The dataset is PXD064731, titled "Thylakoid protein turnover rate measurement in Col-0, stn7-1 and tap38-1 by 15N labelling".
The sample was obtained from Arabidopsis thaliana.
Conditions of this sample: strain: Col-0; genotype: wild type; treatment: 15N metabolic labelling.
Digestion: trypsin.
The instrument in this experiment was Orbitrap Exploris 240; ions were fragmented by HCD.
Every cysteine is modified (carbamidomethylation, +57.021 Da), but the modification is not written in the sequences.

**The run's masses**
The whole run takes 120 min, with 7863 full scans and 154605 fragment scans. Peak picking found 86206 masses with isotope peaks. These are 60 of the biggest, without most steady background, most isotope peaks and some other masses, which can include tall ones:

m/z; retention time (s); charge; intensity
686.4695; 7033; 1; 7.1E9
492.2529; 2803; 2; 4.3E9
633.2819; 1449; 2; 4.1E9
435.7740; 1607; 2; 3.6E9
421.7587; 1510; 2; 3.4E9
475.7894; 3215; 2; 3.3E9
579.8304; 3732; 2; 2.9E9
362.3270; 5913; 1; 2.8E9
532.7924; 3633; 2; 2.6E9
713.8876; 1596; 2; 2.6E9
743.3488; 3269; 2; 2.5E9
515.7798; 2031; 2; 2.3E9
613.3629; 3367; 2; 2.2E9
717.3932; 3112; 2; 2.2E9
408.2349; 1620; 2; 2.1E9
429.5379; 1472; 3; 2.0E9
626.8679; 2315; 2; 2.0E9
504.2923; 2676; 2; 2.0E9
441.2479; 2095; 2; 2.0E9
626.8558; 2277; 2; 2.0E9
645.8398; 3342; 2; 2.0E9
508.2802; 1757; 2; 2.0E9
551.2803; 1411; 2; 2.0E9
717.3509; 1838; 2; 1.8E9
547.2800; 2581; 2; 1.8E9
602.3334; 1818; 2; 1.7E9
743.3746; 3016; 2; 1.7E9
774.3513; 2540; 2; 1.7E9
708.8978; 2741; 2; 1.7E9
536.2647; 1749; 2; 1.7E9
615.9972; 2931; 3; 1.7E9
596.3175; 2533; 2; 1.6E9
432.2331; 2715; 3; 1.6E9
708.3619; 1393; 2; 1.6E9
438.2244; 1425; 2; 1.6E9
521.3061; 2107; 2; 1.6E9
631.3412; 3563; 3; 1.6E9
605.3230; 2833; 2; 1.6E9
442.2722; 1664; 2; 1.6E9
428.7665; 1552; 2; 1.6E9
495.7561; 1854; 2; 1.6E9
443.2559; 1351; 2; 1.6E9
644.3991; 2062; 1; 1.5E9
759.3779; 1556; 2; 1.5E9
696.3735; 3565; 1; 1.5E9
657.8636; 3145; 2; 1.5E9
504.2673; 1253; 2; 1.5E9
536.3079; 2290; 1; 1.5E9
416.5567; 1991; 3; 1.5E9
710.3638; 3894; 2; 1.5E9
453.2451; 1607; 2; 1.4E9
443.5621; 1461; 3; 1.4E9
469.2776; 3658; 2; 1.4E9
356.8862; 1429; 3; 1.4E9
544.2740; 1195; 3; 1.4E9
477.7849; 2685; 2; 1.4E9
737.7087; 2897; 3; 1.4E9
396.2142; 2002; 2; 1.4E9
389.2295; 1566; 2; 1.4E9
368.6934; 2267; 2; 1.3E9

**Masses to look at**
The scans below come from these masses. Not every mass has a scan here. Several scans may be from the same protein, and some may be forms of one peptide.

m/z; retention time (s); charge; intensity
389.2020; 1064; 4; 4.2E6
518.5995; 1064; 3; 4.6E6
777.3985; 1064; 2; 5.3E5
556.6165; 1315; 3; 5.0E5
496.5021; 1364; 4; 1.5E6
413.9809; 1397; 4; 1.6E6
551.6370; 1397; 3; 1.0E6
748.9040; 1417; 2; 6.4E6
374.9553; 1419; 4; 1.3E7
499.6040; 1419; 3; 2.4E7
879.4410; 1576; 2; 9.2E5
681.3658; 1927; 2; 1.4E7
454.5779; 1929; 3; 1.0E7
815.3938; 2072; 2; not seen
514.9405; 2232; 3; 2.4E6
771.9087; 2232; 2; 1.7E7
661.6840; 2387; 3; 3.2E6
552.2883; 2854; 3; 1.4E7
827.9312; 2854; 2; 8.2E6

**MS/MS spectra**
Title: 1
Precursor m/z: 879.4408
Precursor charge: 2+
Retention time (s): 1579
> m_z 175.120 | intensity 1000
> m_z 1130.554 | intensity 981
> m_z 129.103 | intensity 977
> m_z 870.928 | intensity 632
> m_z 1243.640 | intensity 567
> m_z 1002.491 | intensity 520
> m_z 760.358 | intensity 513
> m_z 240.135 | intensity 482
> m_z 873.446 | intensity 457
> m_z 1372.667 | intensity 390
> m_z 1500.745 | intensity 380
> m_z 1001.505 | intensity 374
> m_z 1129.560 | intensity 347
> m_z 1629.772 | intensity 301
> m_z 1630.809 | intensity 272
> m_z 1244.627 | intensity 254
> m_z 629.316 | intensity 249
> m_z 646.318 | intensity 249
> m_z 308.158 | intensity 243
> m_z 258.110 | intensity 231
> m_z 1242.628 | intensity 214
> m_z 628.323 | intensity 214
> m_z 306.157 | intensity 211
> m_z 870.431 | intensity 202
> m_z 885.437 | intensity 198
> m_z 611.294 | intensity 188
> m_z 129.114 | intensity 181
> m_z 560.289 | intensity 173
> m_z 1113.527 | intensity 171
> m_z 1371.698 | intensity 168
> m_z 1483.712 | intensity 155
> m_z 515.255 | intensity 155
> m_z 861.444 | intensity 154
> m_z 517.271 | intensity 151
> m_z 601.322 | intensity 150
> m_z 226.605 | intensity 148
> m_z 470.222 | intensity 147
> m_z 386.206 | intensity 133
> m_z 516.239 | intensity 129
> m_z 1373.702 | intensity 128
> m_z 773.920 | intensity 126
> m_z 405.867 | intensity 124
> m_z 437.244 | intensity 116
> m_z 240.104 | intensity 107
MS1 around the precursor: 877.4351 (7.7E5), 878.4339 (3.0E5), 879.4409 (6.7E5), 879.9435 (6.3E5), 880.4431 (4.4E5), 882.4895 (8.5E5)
Ion assignments: 175.120: y1+ +R, 517.271: y4+ +NLD, 646.318: y5+ +E, 760.358: y6+ +N, 873.446: y7+ +L, 1002.491: y8+ +Q[+0.9840], 1130.554: y9+ +Q, 1243.640: y10+ +I, 1372.667: y11+ +E, 1500.745: y12+ +Q, 1629.772: y13+ +E, 386.206: b3+ +KEQ, 515.255: b4+ +E, 628.323: b5+ +I, 885.437: b7+ +QQ[+0.9840], 1113.527: y9-NH3+, 1483.712: y12-NH3+, 240.135: b2-H2O+, 611.294: b5-NH3+, 870.431: precursor-H2O++, 870.928: precursor-NH3++, 258.110: internal EQ, 129.114: immonium R
Call: KEQEIQQ[+0.9840]LNENLDR
Estimated confidence: 80%
Other possibilities: KEQEIQ[+0.9840]QLNENLDR (confidence 15%)
Protein: MAR-binding filament-like protein 1 (MFP1, Q9LW85)

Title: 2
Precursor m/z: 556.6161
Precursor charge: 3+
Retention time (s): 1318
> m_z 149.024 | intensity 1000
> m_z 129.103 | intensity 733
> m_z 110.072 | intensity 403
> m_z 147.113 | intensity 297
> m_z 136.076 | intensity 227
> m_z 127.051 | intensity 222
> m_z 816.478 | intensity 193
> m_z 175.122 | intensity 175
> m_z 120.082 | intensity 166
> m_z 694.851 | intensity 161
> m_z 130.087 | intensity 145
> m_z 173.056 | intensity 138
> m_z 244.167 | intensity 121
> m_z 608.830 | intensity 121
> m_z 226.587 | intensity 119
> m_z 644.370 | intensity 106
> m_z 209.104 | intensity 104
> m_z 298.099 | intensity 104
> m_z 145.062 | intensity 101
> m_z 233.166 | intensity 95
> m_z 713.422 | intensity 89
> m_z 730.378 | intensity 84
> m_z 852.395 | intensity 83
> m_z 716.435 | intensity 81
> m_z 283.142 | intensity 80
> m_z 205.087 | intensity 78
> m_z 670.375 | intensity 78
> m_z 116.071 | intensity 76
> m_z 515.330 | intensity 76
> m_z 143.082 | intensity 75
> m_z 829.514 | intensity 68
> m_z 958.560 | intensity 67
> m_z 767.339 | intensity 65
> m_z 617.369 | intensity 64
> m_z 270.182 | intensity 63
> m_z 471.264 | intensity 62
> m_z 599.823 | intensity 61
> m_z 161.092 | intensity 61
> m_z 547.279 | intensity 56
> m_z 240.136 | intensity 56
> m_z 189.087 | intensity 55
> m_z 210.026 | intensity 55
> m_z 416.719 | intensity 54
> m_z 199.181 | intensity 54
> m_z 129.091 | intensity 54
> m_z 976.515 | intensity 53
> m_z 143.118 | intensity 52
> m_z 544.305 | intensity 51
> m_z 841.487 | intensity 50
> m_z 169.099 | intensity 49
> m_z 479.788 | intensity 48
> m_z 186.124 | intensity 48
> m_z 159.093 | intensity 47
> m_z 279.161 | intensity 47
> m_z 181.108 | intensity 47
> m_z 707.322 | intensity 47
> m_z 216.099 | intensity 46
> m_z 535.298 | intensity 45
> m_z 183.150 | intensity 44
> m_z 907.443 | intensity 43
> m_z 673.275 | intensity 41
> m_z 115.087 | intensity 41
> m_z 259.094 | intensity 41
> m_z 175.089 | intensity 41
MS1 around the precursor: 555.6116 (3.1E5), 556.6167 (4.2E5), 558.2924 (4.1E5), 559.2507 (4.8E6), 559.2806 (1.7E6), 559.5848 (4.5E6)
Ion assignments: 175.122: y1+ +R, 515.330: y4+ +VLQ, 644.370: y5+ +E, 730.378: y12++, 209.104: b2+ +HA, 767.339: b7+, 181.108: a2+, 110.072: immonium H
Call: HASNLEDEKEVLQR
Estimated confidence: 50%
Protein: MAR-binding filament-like protein 1 (MFP1, Q9LW85), if the peptide is right

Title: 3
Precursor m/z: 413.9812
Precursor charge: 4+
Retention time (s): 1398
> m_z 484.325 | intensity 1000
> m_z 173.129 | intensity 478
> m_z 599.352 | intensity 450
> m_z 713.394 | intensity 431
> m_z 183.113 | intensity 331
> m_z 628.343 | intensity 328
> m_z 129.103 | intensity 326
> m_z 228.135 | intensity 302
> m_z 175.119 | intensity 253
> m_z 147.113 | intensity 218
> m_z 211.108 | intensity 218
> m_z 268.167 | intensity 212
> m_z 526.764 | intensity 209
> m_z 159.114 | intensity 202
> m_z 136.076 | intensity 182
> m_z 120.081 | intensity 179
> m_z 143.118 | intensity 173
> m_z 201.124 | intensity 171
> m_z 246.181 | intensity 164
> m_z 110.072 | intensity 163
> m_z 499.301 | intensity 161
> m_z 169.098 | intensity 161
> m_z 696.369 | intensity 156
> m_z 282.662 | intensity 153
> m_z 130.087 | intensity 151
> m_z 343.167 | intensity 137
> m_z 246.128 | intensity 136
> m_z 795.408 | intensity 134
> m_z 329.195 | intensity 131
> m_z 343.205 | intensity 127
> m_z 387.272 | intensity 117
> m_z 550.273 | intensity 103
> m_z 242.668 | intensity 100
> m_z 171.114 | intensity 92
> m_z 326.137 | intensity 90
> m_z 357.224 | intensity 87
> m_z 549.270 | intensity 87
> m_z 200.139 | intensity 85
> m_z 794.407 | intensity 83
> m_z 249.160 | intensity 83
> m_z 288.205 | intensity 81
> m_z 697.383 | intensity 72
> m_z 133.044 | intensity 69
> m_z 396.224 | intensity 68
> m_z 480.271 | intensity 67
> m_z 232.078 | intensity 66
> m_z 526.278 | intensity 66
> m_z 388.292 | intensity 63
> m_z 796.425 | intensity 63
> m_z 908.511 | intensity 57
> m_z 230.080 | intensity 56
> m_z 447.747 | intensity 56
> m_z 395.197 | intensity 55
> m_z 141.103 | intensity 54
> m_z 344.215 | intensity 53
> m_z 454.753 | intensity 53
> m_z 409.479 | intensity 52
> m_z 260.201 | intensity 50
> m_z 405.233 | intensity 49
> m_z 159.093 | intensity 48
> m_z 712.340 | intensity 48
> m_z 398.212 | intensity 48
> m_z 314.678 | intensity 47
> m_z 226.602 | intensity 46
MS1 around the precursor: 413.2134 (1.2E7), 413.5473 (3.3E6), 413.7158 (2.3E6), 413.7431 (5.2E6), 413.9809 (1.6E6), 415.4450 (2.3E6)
Ion assignments: 147.113: y1+ +K, 260.201: y2+ +L, 499.301: b4+, 628.343: b5+ +E, 314.678: b5++, 129.103: y1-H2O+, 130.087: y1-NH3+, 120.081: b2-NH3++, 409.479: precursor-H2O++++, 110.072: immonium H
Call: RVKDELEGVTHELK
Estimated confidence: 90%
Protein: MAR-binding filament-like protein 1 (MFP1, Q9LW85)

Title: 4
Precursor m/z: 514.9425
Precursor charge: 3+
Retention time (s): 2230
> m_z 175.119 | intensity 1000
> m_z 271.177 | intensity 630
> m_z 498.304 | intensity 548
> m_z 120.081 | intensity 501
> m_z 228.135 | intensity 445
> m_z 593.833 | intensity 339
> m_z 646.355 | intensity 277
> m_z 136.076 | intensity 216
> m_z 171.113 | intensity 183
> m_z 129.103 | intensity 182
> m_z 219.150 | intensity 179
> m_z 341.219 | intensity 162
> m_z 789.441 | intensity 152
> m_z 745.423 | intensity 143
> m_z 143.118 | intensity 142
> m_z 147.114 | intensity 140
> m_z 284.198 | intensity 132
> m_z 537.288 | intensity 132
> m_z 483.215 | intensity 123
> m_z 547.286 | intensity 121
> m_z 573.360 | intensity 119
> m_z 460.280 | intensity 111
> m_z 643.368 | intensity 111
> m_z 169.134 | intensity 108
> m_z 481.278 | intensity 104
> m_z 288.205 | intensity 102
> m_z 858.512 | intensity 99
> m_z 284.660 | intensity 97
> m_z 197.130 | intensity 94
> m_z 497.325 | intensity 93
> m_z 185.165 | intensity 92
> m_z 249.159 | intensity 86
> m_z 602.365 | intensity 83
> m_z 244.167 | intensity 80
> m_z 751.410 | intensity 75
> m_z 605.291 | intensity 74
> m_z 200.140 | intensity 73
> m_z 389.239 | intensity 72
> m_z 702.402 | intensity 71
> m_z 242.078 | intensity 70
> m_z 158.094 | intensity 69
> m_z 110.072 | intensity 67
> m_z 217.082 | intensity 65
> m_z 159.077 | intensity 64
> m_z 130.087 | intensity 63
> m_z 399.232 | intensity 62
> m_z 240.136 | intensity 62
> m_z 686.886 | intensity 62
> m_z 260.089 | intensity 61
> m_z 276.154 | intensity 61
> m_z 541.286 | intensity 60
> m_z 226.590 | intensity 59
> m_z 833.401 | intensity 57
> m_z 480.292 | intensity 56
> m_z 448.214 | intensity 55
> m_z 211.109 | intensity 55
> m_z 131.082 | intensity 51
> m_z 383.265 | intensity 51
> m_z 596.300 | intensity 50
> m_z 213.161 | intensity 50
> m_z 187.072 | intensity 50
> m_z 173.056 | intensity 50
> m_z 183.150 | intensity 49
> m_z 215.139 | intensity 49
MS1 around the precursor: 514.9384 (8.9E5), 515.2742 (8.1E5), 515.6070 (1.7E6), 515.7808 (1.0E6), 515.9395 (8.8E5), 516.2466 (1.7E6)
Ion assignments: 147.114: y1+ +K, 276.154: y2+ +E, 389.239: y3+ +L, 460.280: y4+ +A, 573.360: y5+ +L, 702.402: y6+ +E, 789.441: y7+ +S, 240.136: b2+ +[-17.0265]-QK, 483.215: b4+ +NE, 596.300: b5+ +I, 129.103: y1-H2O+, 130.087: y1-NH3+
Call: [-17.0265]-QKNEISASELALEK
Estimated confidence: 90%
Protein: MAR-binding filament-like protein 1 (MFP1, Q9LW85)

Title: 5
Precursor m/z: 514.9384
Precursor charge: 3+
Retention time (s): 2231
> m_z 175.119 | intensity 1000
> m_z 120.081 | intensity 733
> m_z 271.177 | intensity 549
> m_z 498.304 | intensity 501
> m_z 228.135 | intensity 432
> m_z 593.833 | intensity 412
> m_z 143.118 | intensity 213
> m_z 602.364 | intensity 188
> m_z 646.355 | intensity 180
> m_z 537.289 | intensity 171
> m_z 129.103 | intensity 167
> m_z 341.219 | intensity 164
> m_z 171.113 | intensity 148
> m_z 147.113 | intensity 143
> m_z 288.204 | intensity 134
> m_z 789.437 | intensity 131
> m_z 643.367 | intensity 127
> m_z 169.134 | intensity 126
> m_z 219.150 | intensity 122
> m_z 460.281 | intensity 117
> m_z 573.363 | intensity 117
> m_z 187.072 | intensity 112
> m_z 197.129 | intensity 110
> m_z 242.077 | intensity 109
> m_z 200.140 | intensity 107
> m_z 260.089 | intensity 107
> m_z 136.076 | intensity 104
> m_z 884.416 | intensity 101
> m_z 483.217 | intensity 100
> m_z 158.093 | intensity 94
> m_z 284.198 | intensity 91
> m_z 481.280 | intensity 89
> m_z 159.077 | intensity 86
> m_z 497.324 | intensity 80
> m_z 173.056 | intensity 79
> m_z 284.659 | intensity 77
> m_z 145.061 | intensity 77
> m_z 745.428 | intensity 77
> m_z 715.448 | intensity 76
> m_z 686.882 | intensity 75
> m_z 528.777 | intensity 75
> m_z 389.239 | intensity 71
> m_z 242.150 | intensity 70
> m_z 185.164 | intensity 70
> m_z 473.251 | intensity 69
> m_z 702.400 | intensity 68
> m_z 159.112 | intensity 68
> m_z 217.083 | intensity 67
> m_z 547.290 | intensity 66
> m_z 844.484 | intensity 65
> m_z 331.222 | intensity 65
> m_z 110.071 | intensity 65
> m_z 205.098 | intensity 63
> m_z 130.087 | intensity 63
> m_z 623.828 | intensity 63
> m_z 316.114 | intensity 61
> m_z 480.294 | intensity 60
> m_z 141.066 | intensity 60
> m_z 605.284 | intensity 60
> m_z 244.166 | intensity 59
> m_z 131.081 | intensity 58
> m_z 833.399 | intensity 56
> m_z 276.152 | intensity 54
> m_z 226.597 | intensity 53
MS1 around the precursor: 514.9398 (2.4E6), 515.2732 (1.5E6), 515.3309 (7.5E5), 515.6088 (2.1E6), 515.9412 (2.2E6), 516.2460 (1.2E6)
The same precursor as scan 4 and at about the same time. Recurring here: scan 4's b4+, y1+, y2+, y3+, y4+, y5+, y6+ and y7+.
Ion assignments: 147.113: y1+ +K, 276.152: y2+ +E, 389.239: y3+ +L, 460.281: y4+ +A, 573.363: y5+ +L, 702.400: y6+ +E, 789.437: y7+ +S, 483.217: b4+, 129.103: y1-H2O+, 130.087: y1-NH3+
Call: [-17.0265]-QKNEISASELALEK
Estimated confidence: 90%
Protein: MAR-binding filament-like protein 1 (MFP1, Q9LW85)

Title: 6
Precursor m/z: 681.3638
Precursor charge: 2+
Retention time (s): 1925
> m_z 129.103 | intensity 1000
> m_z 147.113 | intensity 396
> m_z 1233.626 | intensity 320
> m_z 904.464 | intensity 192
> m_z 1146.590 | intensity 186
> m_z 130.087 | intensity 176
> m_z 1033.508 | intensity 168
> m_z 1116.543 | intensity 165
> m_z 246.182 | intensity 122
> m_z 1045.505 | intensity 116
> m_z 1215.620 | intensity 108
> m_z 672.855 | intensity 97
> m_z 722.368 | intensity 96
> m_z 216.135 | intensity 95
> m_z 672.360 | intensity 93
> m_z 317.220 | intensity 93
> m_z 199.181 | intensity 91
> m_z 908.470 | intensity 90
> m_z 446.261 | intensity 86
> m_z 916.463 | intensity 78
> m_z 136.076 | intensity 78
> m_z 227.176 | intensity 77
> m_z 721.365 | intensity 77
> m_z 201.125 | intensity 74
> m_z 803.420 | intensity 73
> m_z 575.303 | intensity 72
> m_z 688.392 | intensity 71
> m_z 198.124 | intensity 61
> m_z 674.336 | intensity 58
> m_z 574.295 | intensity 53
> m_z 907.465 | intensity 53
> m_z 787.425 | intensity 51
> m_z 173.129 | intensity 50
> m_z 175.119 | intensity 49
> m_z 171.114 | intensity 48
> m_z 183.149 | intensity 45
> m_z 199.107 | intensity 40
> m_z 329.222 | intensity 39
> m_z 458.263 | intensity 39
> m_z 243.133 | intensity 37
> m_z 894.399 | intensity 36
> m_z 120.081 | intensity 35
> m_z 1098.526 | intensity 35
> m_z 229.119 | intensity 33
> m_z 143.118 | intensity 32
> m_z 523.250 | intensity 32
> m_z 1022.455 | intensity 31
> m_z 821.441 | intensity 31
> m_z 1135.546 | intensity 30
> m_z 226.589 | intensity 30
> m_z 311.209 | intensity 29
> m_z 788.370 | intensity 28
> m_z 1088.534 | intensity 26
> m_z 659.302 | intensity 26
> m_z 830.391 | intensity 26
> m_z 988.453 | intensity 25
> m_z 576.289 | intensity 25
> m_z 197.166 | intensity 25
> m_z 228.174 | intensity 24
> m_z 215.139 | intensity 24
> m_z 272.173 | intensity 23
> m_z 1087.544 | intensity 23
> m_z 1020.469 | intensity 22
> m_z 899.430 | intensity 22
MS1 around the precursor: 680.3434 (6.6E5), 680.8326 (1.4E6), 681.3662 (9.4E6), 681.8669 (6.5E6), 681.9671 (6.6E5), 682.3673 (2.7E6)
Ion assignments: 147.113: y1+ +K, 246.182: y2+ +V, 317.220: y3+ +A, 446.261: y4+ +E, 575.303: y5+ +E, 688.392: y6+ +L, 803.420: y7+ +D, 904.464: y8+ +T, 1033.508: y9+ +E, 1146.590: y10+ +L, 1233.626: y11+ +S, 216.135: b2+ +KS, 329.222: b3+ +L, 458.263: b4+ +E, 674.336: b6+ +TD, 787.425: b7+ +L, 916.463: b8+ +E, 1045.505: b9+ +E, 1116.543: b10+ +A, 1215.620: b11+ +V, 129.103: y1-H2O+, 130.087: y1-NH3+, 198.124: b2-H2O+, 199.107: b2-NH3+, 311.209: b3-H2O+, 899.430: b8-NH3+, 1098.526: b10-H2O+, 672.360: precursor-H2O++, 672.855: precursor-NH3++, 143.118: internal AV-CO, 171.114: internal AV, 173.129: internal SL-CO, 201.125: internal SL, 215.139: internal LE-CO, 229.119: internal DL, 243.133: internal LE
Call: KSLETDLEEAVK
Estimated confidence: 99%
Protein: MAR-binding filament-like protein 1 (MFP1, Q9LW85)

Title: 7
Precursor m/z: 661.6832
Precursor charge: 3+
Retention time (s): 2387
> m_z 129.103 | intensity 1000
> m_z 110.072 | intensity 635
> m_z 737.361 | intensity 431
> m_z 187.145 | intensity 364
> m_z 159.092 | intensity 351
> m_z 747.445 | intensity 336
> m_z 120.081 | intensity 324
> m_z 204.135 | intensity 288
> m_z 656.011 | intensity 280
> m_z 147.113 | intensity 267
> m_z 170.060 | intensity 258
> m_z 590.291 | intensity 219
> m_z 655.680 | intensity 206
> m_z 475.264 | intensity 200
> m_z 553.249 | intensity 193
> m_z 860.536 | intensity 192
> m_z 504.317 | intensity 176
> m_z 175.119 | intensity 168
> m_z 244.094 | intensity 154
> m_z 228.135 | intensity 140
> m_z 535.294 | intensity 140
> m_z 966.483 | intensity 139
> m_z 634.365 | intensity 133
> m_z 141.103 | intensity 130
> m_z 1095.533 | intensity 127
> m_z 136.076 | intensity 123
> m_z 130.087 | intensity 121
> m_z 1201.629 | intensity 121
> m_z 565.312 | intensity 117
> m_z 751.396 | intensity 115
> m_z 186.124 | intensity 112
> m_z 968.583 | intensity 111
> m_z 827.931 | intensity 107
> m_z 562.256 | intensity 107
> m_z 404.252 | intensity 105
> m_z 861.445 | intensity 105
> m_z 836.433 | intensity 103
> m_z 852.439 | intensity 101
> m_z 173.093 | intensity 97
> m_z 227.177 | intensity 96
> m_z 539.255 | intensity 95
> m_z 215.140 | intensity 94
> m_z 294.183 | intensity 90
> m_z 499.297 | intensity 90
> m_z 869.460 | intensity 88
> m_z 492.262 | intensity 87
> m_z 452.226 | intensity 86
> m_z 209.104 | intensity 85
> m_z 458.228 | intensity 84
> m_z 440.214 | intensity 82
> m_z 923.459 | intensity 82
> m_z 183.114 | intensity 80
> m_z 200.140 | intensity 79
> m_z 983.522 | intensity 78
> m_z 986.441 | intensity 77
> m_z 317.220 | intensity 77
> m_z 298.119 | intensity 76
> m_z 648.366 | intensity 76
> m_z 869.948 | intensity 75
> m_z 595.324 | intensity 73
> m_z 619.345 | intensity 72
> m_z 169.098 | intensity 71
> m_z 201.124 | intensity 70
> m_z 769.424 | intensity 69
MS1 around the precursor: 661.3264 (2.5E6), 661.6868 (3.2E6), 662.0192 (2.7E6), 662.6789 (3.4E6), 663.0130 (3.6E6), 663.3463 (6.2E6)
Ion assignments: 147.113: y1+ +K, 204.135: y2+ +G, 317.220: y3+ +L, 404.252: y4+ +S, 535.294: y5+ +M, 634.365: y6+ +V, 747.445: y7+ +L, 860.536: y8+ +I, 499.297: y9++ +H, 827.931: y15++, 458.228: b4+, 986.441: b9+, 562.256: b10++ +H, 129.103: y1-H2O+, 130.087: y1-NH3+, 186.124: y2-H2O+, 440.214: b4-H2O+, 553.249: b10-H2O++, 173.093: a2+, 655.680: precursor-H2O+++, 656.011: precursor-NH3+++, 110.072: immonium H
Call: EAKENVEDAHILVMSLGK
Estimated confidence: 99%
Protein: MAR-binding filament-like protein 1 (MFP1, Q9LW85)

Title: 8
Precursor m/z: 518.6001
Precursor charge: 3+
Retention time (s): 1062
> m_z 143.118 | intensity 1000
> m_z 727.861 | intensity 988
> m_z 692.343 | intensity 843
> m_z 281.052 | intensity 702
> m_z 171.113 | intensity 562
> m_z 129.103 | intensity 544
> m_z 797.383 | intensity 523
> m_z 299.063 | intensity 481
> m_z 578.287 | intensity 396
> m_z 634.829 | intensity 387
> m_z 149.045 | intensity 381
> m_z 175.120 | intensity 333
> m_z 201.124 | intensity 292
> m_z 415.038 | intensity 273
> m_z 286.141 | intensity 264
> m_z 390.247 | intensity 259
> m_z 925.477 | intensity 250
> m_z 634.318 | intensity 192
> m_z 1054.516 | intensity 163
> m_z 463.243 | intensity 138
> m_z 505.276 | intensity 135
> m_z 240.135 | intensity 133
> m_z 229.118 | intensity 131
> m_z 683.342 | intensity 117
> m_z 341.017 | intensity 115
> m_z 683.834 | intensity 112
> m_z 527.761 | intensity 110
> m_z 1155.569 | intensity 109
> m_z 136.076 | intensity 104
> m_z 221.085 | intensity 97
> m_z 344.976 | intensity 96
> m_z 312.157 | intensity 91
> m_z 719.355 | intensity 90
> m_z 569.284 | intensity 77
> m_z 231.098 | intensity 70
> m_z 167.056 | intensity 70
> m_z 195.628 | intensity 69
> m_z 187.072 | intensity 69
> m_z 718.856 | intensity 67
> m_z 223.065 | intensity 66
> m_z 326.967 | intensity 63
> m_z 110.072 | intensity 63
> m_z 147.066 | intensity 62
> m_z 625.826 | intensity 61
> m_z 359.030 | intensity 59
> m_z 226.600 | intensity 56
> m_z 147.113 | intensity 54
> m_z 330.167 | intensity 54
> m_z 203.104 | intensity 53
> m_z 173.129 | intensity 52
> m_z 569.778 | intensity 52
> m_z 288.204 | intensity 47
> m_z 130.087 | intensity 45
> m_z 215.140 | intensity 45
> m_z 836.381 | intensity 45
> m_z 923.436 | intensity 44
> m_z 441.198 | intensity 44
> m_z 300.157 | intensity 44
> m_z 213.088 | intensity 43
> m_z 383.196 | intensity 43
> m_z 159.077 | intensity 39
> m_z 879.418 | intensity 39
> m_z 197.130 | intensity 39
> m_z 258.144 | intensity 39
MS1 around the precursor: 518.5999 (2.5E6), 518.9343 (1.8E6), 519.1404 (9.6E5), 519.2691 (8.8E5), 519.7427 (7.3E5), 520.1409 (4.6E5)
Ion assignments: 175.120: y1+ +R, 390.247: y3+ +SK, 195.628: y3++, 505.276: y4+ +D, 634.318: y5+ +E, 797.383: y6+ +Y, 925.477: y7+ +K, 463.243: y7++, 1054.516: y8+ +E, 527.761: y8++, 1155.569: y9+ +T, 578.287: y9++, 634.829: y10++ +L, 692.343: y11++ +D, 727.861: y12++ +A, 171.113: b2+ +VA, 286.141: b3+ +D, 569.284: y9-H2O++, 569.778: y9-NH3++, 625.826: y10-H2O++, 683.342: y11-H2O++, 683.834: y11-NH3++, 718.856: y12-H2O++, 719.355: y12-NH3++, 143.118: a2+, 258.144: a3+, 159.077: internal AD-CO, 187.072: internal AD, 197.130: internal LT-H2O, 201.124: internal DL-CO, 203.104: internal TE-CO, 213.088: internal TE-H2O, 215.140: internal LT, 229.118: internal DL, 231.098: internal TE, 300.157: internal ADL, 312.157: internal DLT-H2O, 330.167: internal DLT, 136.076: immonium Y
Call: VADLTEKYEDSKR
Estimated confidence: 99%
Protein: MAR-binding filament-like protein 1 (MFP1, Q9LW85)

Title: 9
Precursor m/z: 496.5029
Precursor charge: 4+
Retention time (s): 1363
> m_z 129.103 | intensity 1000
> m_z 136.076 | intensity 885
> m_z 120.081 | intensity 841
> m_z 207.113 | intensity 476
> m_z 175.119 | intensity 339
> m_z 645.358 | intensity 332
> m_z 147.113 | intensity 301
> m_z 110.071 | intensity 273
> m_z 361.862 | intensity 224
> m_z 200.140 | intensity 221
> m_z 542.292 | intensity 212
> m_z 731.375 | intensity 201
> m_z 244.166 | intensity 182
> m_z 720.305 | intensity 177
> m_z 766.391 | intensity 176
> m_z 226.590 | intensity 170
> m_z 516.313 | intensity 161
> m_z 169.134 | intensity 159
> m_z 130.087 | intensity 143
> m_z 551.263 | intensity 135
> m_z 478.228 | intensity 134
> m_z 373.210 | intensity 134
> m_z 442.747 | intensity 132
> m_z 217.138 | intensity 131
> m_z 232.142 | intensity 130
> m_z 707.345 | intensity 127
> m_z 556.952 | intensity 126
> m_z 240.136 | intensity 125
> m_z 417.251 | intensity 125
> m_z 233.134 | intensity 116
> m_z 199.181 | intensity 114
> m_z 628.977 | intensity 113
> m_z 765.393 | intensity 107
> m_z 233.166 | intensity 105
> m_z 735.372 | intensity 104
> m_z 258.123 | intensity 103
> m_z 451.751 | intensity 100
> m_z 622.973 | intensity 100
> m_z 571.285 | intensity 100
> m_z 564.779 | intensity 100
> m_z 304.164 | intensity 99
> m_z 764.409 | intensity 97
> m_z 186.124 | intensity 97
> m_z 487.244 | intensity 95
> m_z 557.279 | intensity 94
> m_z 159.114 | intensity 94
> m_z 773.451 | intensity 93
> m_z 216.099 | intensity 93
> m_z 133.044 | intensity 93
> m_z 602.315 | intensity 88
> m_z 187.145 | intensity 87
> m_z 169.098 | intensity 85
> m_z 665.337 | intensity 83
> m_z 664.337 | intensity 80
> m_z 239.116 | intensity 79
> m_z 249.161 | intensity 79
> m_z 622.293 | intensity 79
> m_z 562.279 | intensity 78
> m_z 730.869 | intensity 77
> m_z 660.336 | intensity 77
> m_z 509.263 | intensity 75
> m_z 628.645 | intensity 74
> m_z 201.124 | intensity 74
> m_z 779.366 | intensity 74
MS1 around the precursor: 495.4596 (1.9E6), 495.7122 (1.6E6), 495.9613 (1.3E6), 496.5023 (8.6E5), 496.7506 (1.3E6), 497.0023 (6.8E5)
Ion assignments: 175.119: y1+ +R, 304.164: y2+ +Q[+0.9840], 417.251: y3+ +L, 516.313: y4+ +V, 645.358: y5+ +E, 773.451: y6+ +K, 451.751: y7++ +E, 509.263: y8++ +D, 730.869: y12++, 766.391: y13++ +A, 556.952: y14+++ +H, 628.645: y16+++ +NT, 442.747: y7-H2O++, 564.779: y9-H2O++, 186.124: a2+, 110.071: immonium H, 628.977: y16+++ M+1
Call: VNTHASNLEDEKEVLQ[+0.9840]R
Estimated confidence: 99%
Protein: MAR-binding filament-like protein 1 (MFP1, Q9LW85)

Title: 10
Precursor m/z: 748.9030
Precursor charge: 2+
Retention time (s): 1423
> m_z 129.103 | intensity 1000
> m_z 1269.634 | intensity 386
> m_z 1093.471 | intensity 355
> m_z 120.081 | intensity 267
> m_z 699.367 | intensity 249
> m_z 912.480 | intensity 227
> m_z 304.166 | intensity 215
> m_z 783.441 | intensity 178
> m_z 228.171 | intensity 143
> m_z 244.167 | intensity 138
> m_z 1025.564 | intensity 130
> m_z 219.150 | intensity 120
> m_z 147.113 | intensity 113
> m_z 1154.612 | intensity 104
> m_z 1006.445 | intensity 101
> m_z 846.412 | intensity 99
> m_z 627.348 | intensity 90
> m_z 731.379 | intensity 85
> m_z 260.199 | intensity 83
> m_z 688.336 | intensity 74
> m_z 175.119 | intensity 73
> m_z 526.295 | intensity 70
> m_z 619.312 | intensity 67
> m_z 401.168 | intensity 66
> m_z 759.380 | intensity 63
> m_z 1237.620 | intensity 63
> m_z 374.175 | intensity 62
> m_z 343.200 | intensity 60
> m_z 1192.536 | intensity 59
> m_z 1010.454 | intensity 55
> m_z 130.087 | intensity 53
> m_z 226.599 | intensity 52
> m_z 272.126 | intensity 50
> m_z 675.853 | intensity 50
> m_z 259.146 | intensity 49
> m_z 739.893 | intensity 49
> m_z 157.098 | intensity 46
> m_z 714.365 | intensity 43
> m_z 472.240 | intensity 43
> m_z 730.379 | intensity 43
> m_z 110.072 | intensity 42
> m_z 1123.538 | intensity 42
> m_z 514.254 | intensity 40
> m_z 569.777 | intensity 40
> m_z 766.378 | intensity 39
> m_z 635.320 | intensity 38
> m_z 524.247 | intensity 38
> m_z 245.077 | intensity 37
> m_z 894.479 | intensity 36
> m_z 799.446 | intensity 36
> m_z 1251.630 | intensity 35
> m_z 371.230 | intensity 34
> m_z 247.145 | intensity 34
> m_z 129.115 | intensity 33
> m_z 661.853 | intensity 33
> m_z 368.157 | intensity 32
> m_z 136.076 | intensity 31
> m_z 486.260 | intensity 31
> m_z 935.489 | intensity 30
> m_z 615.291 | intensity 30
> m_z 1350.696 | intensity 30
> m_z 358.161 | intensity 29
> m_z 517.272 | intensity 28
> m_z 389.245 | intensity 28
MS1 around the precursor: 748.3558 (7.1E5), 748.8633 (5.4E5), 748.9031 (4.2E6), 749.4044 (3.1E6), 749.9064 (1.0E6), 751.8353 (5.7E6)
Compared with scan 3, the neutral mass is about 156.10 Da lighter. Recurring here: scan 3's y1+ and y2+. Moved by the same mass: scan 3's b4+ to 343.200 (b3+ here), b5+ to 472.240 (b4+ here).
Ion assignments: 147.113: y1+ +K, 260.199: y2+ +L, 389.245: y3+ +E, 526.295: y4+ +H, 627.348: y5+ +T, 783.441: y7+ +GV, 912.480: y8+ +E, 1025.564: y9+ +L, 1154.612: y10+ +E, 1269.634: y11+ +D, 635.320: y11++, 699.367: y12++ +K, 228.171: b2+ +VK, 343.200: b3+ +D, 472.240: b4+ +E, 714.365: b6+ +LE, 486.260: b9++ +GVT, 1237.620: b11+ +HE, 619.312: b11++, 1350.696: b12+ +L, 675.853: b12++, 129.103: y1-H2O+, 130.087: y1-NH3+, 371.230: y3-H2O+, 894.479: y8-H2O+, 1251.630: y11-H2O+, 739.893: precursor-H2O++, 245.077: internal DE, 358.161: internal DEL, 368.157: internal THE, 110.072: immonium H
Call: VKDELEGVTHELK
Estimated confidence: 99%
Protein: MAR-binding filament-like protein 1 (MFP1, Q9LW85)
Looks chimeric with: GVFVSCSAGNSGPTR (2+), giving 157.098: b2+, 175.119: y1+, 304.166: b3+, 517.272: y5+, 688.336: y7+, 759.380: y8+, 846.412: y9+, 1006.445: y10+, 1093.471: y11+, 1192.536: y12+

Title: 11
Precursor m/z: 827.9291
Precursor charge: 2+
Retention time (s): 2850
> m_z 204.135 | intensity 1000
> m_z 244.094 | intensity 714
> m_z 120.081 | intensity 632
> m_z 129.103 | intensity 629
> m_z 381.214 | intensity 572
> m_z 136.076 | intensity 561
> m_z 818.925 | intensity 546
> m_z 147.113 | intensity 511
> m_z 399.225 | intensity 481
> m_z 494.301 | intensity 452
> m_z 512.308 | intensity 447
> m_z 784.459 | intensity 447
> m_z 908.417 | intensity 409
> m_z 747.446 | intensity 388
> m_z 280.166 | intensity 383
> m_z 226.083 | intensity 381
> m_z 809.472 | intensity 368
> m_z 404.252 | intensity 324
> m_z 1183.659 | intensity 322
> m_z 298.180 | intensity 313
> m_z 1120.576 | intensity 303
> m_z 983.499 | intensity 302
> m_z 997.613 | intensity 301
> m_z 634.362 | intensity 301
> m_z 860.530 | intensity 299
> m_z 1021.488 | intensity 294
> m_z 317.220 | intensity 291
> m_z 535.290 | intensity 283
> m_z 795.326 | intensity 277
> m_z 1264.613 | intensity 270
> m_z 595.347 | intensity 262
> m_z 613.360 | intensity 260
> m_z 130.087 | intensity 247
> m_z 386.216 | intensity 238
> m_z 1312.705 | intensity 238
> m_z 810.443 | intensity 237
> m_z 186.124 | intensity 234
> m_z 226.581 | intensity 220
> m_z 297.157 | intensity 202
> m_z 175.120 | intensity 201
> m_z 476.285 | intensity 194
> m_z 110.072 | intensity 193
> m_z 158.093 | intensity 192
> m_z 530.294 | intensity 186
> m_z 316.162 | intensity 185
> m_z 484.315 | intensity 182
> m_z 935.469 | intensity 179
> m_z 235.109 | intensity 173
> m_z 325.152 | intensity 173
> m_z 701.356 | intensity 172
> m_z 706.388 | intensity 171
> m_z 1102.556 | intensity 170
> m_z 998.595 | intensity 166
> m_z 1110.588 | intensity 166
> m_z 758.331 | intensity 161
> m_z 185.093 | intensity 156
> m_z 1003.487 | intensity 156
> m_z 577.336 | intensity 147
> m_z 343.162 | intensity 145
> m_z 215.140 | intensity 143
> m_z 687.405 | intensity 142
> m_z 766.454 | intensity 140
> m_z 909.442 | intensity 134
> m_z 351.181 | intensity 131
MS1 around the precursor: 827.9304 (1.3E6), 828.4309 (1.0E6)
Relative to scan 7, this peptide measures about 328.18 Da lighter. Recurring here: scan 7's y1+, y2+, y3+, y4+, y5+, y6+, y7+ and y8+.
Ion assignments: 147.113: y1+ +K, 204.135: y2+ +G, 317.220: y3+ +L, 404.252: y4+ +S, 535.290: y5+ +M, 634.362: y6+ +V, 747.446: y7+ +L, 860.530: y8+ +I, 1183.659: y11+ +DAH, 1312.705: y12+ +E, 706.388: y13++ +V, 244.094: b2+ +EN, 343.162: b3+ +V, 795.326: b7+, 908.417: b8+ +I, 1021.488: b9+ +L, 1120.576: b10+ +V, 129.103: y1-H2O+, 130.087: y1-NH3+, 186.124: y2-H2O+, 226.083: b2-H2O+, 325.152: b3-H2O+, 1003.487: b9-H2O+, 1102.556: b10-H2O+, 818.925: precursor-H2O++, 110.072: immonium H
Call: ENVEDAHILVMSLGK
Estimated confidence: 99%
Protein: MAR-binding filament-like protein 1 (MFP1, Q9LW85)

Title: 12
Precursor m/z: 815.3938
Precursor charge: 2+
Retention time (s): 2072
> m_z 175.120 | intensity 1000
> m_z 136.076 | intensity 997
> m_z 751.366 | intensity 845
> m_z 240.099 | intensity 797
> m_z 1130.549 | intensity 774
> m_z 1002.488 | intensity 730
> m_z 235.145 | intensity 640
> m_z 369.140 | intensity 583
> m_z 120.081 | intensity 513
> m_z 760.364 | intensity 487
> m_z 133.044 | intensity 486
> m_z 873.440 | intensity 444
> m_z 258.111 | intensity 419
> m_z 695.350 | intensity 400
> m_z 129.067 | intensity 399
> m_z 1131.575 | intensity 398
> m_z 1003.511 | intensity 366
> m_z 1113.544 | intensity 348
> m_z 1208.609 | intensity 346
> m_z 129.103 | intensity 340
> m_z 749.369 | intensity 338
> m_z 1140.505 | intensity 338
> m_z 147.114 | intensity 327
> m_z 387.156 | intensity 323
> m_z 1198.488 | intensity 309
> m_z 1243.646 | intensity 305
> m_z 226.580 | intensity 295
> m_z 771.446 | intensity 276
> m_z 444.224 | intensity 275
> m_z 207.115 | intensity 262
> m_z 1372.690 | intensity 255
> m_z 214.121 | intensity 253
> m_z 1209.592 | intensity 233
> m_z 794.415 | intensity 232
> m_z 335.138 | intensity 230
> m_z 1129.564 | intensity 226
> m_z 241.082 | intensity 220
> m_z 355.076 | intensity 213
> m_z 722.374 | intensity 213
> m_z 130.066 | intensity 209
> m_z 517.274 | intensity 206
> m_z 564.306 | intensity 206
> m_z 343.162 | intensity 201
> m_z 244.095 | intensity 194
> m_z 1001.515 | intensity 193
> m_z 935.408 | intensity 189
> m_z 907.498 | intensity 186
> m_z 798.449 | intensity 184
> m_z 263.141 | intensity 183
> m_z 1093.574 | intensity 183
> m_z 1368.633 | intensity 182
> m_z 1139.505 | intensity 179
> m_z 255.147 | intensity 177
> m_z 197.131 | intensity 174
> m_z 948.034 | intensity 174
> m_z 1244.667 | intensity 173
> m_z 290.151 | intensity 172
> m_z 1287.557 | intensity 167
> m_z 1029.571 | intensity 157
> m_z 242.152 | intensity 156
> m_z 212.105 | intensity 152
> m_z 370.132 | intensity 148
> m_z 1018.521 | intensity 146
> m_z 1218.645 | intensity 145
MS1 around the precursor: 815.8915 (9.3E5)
Ion assignments: 175.120: y1+ +R, 290.151: y2+ +D, 517.274: y4+ +NL, 760.364: y6+ +NE, 873.440: y7+ +L, 1002.488: y8+ +Q[+0.9840], 1130.549: y9+ +Q, 1243.646: y10+ +I, 1372.690: y11+ +E, 258.111: b2+ +EQ, 387.156: b3+ +E, 1113.544: y9-NH3+, 240.099: b2-H2O+, 241.082: b2-NH3+, 369.140: b3-H2O+, 370.132: b3-NH3+, 343.162: internal NLD
Call: EQEIQQ[+0.9840]LNENLDR
Estimated confidence: 85%
Other possibilities: EQEIQ[+0.9840]QLNENLDR (confidence 10%)
Protein: MAR-binding filament-like protein 1 (MFP1, Q9LW85)

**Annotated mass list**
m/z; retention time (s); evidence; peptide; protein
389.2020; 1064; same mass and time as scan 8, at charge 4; VADLTEKYEDSKR; MFP1
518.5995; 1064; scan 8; VADLTEKYEDSKR; MFP1
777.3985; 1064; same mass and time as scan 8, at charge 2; VADLTEKYEDSKR; MFP1
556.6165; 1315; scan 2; HASNLEDEKEVLQR (uncertain); MFP1, if the peptide is right
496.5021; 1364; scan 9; VNTHASNLEDEKEVLQ[+0.9840]R; MFP1
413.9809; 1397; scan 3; RVKDELEGVTHELK; MFP1
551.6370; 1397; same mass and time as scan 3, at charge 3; RVKDELEGVTHELK; MFP1
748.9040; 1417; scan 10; VKDELEGVTHELK; MFP1
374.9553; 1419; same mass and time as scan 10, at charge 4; VKDELEGVTHELK; MFP1
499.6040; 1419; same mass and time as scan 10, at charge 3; VKDELEGVTHELK; MFP1
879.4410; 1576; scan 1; KEQEIQQ[+0.9840]LNENLDR (site uncertain); MFP1
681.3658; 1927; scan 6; KSLETDLEEAVK; MFP1
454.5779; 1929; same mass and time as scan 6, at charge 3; KSLETDLEEAVK; MFP1
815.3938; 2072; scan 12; EQEIQQ[+0.9840]LNENLDR (site uncertain); MFP1
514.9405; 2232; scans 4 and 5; [-17.0265]-QKNEISASELALEK; MFP1
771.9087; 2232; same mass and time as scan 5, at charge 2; [-17.0265]-QKNEISASELALEK; MFP1
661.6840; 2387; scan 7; EAKENVEDAHILVMSLGK; MFP1
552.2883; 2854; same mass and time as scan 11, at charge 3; ENVEDAHILVMSLGK; MFP1
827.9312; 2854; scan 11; ENVEDAHILVMSLGK; MFP1

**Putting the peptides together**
- Scans 1, 3, 4, 5, 6, 7, 8, 9, 10, 11 and 12: 10 peptides of MAR-binding filament-like protein 1 (MFP1, Q9LW85). These scans cover residues 390-403, 415-427, 501-514, 519-532, 588-599, 618-634 and 645-662 of its 726 residues. Scan 2 may belong here too.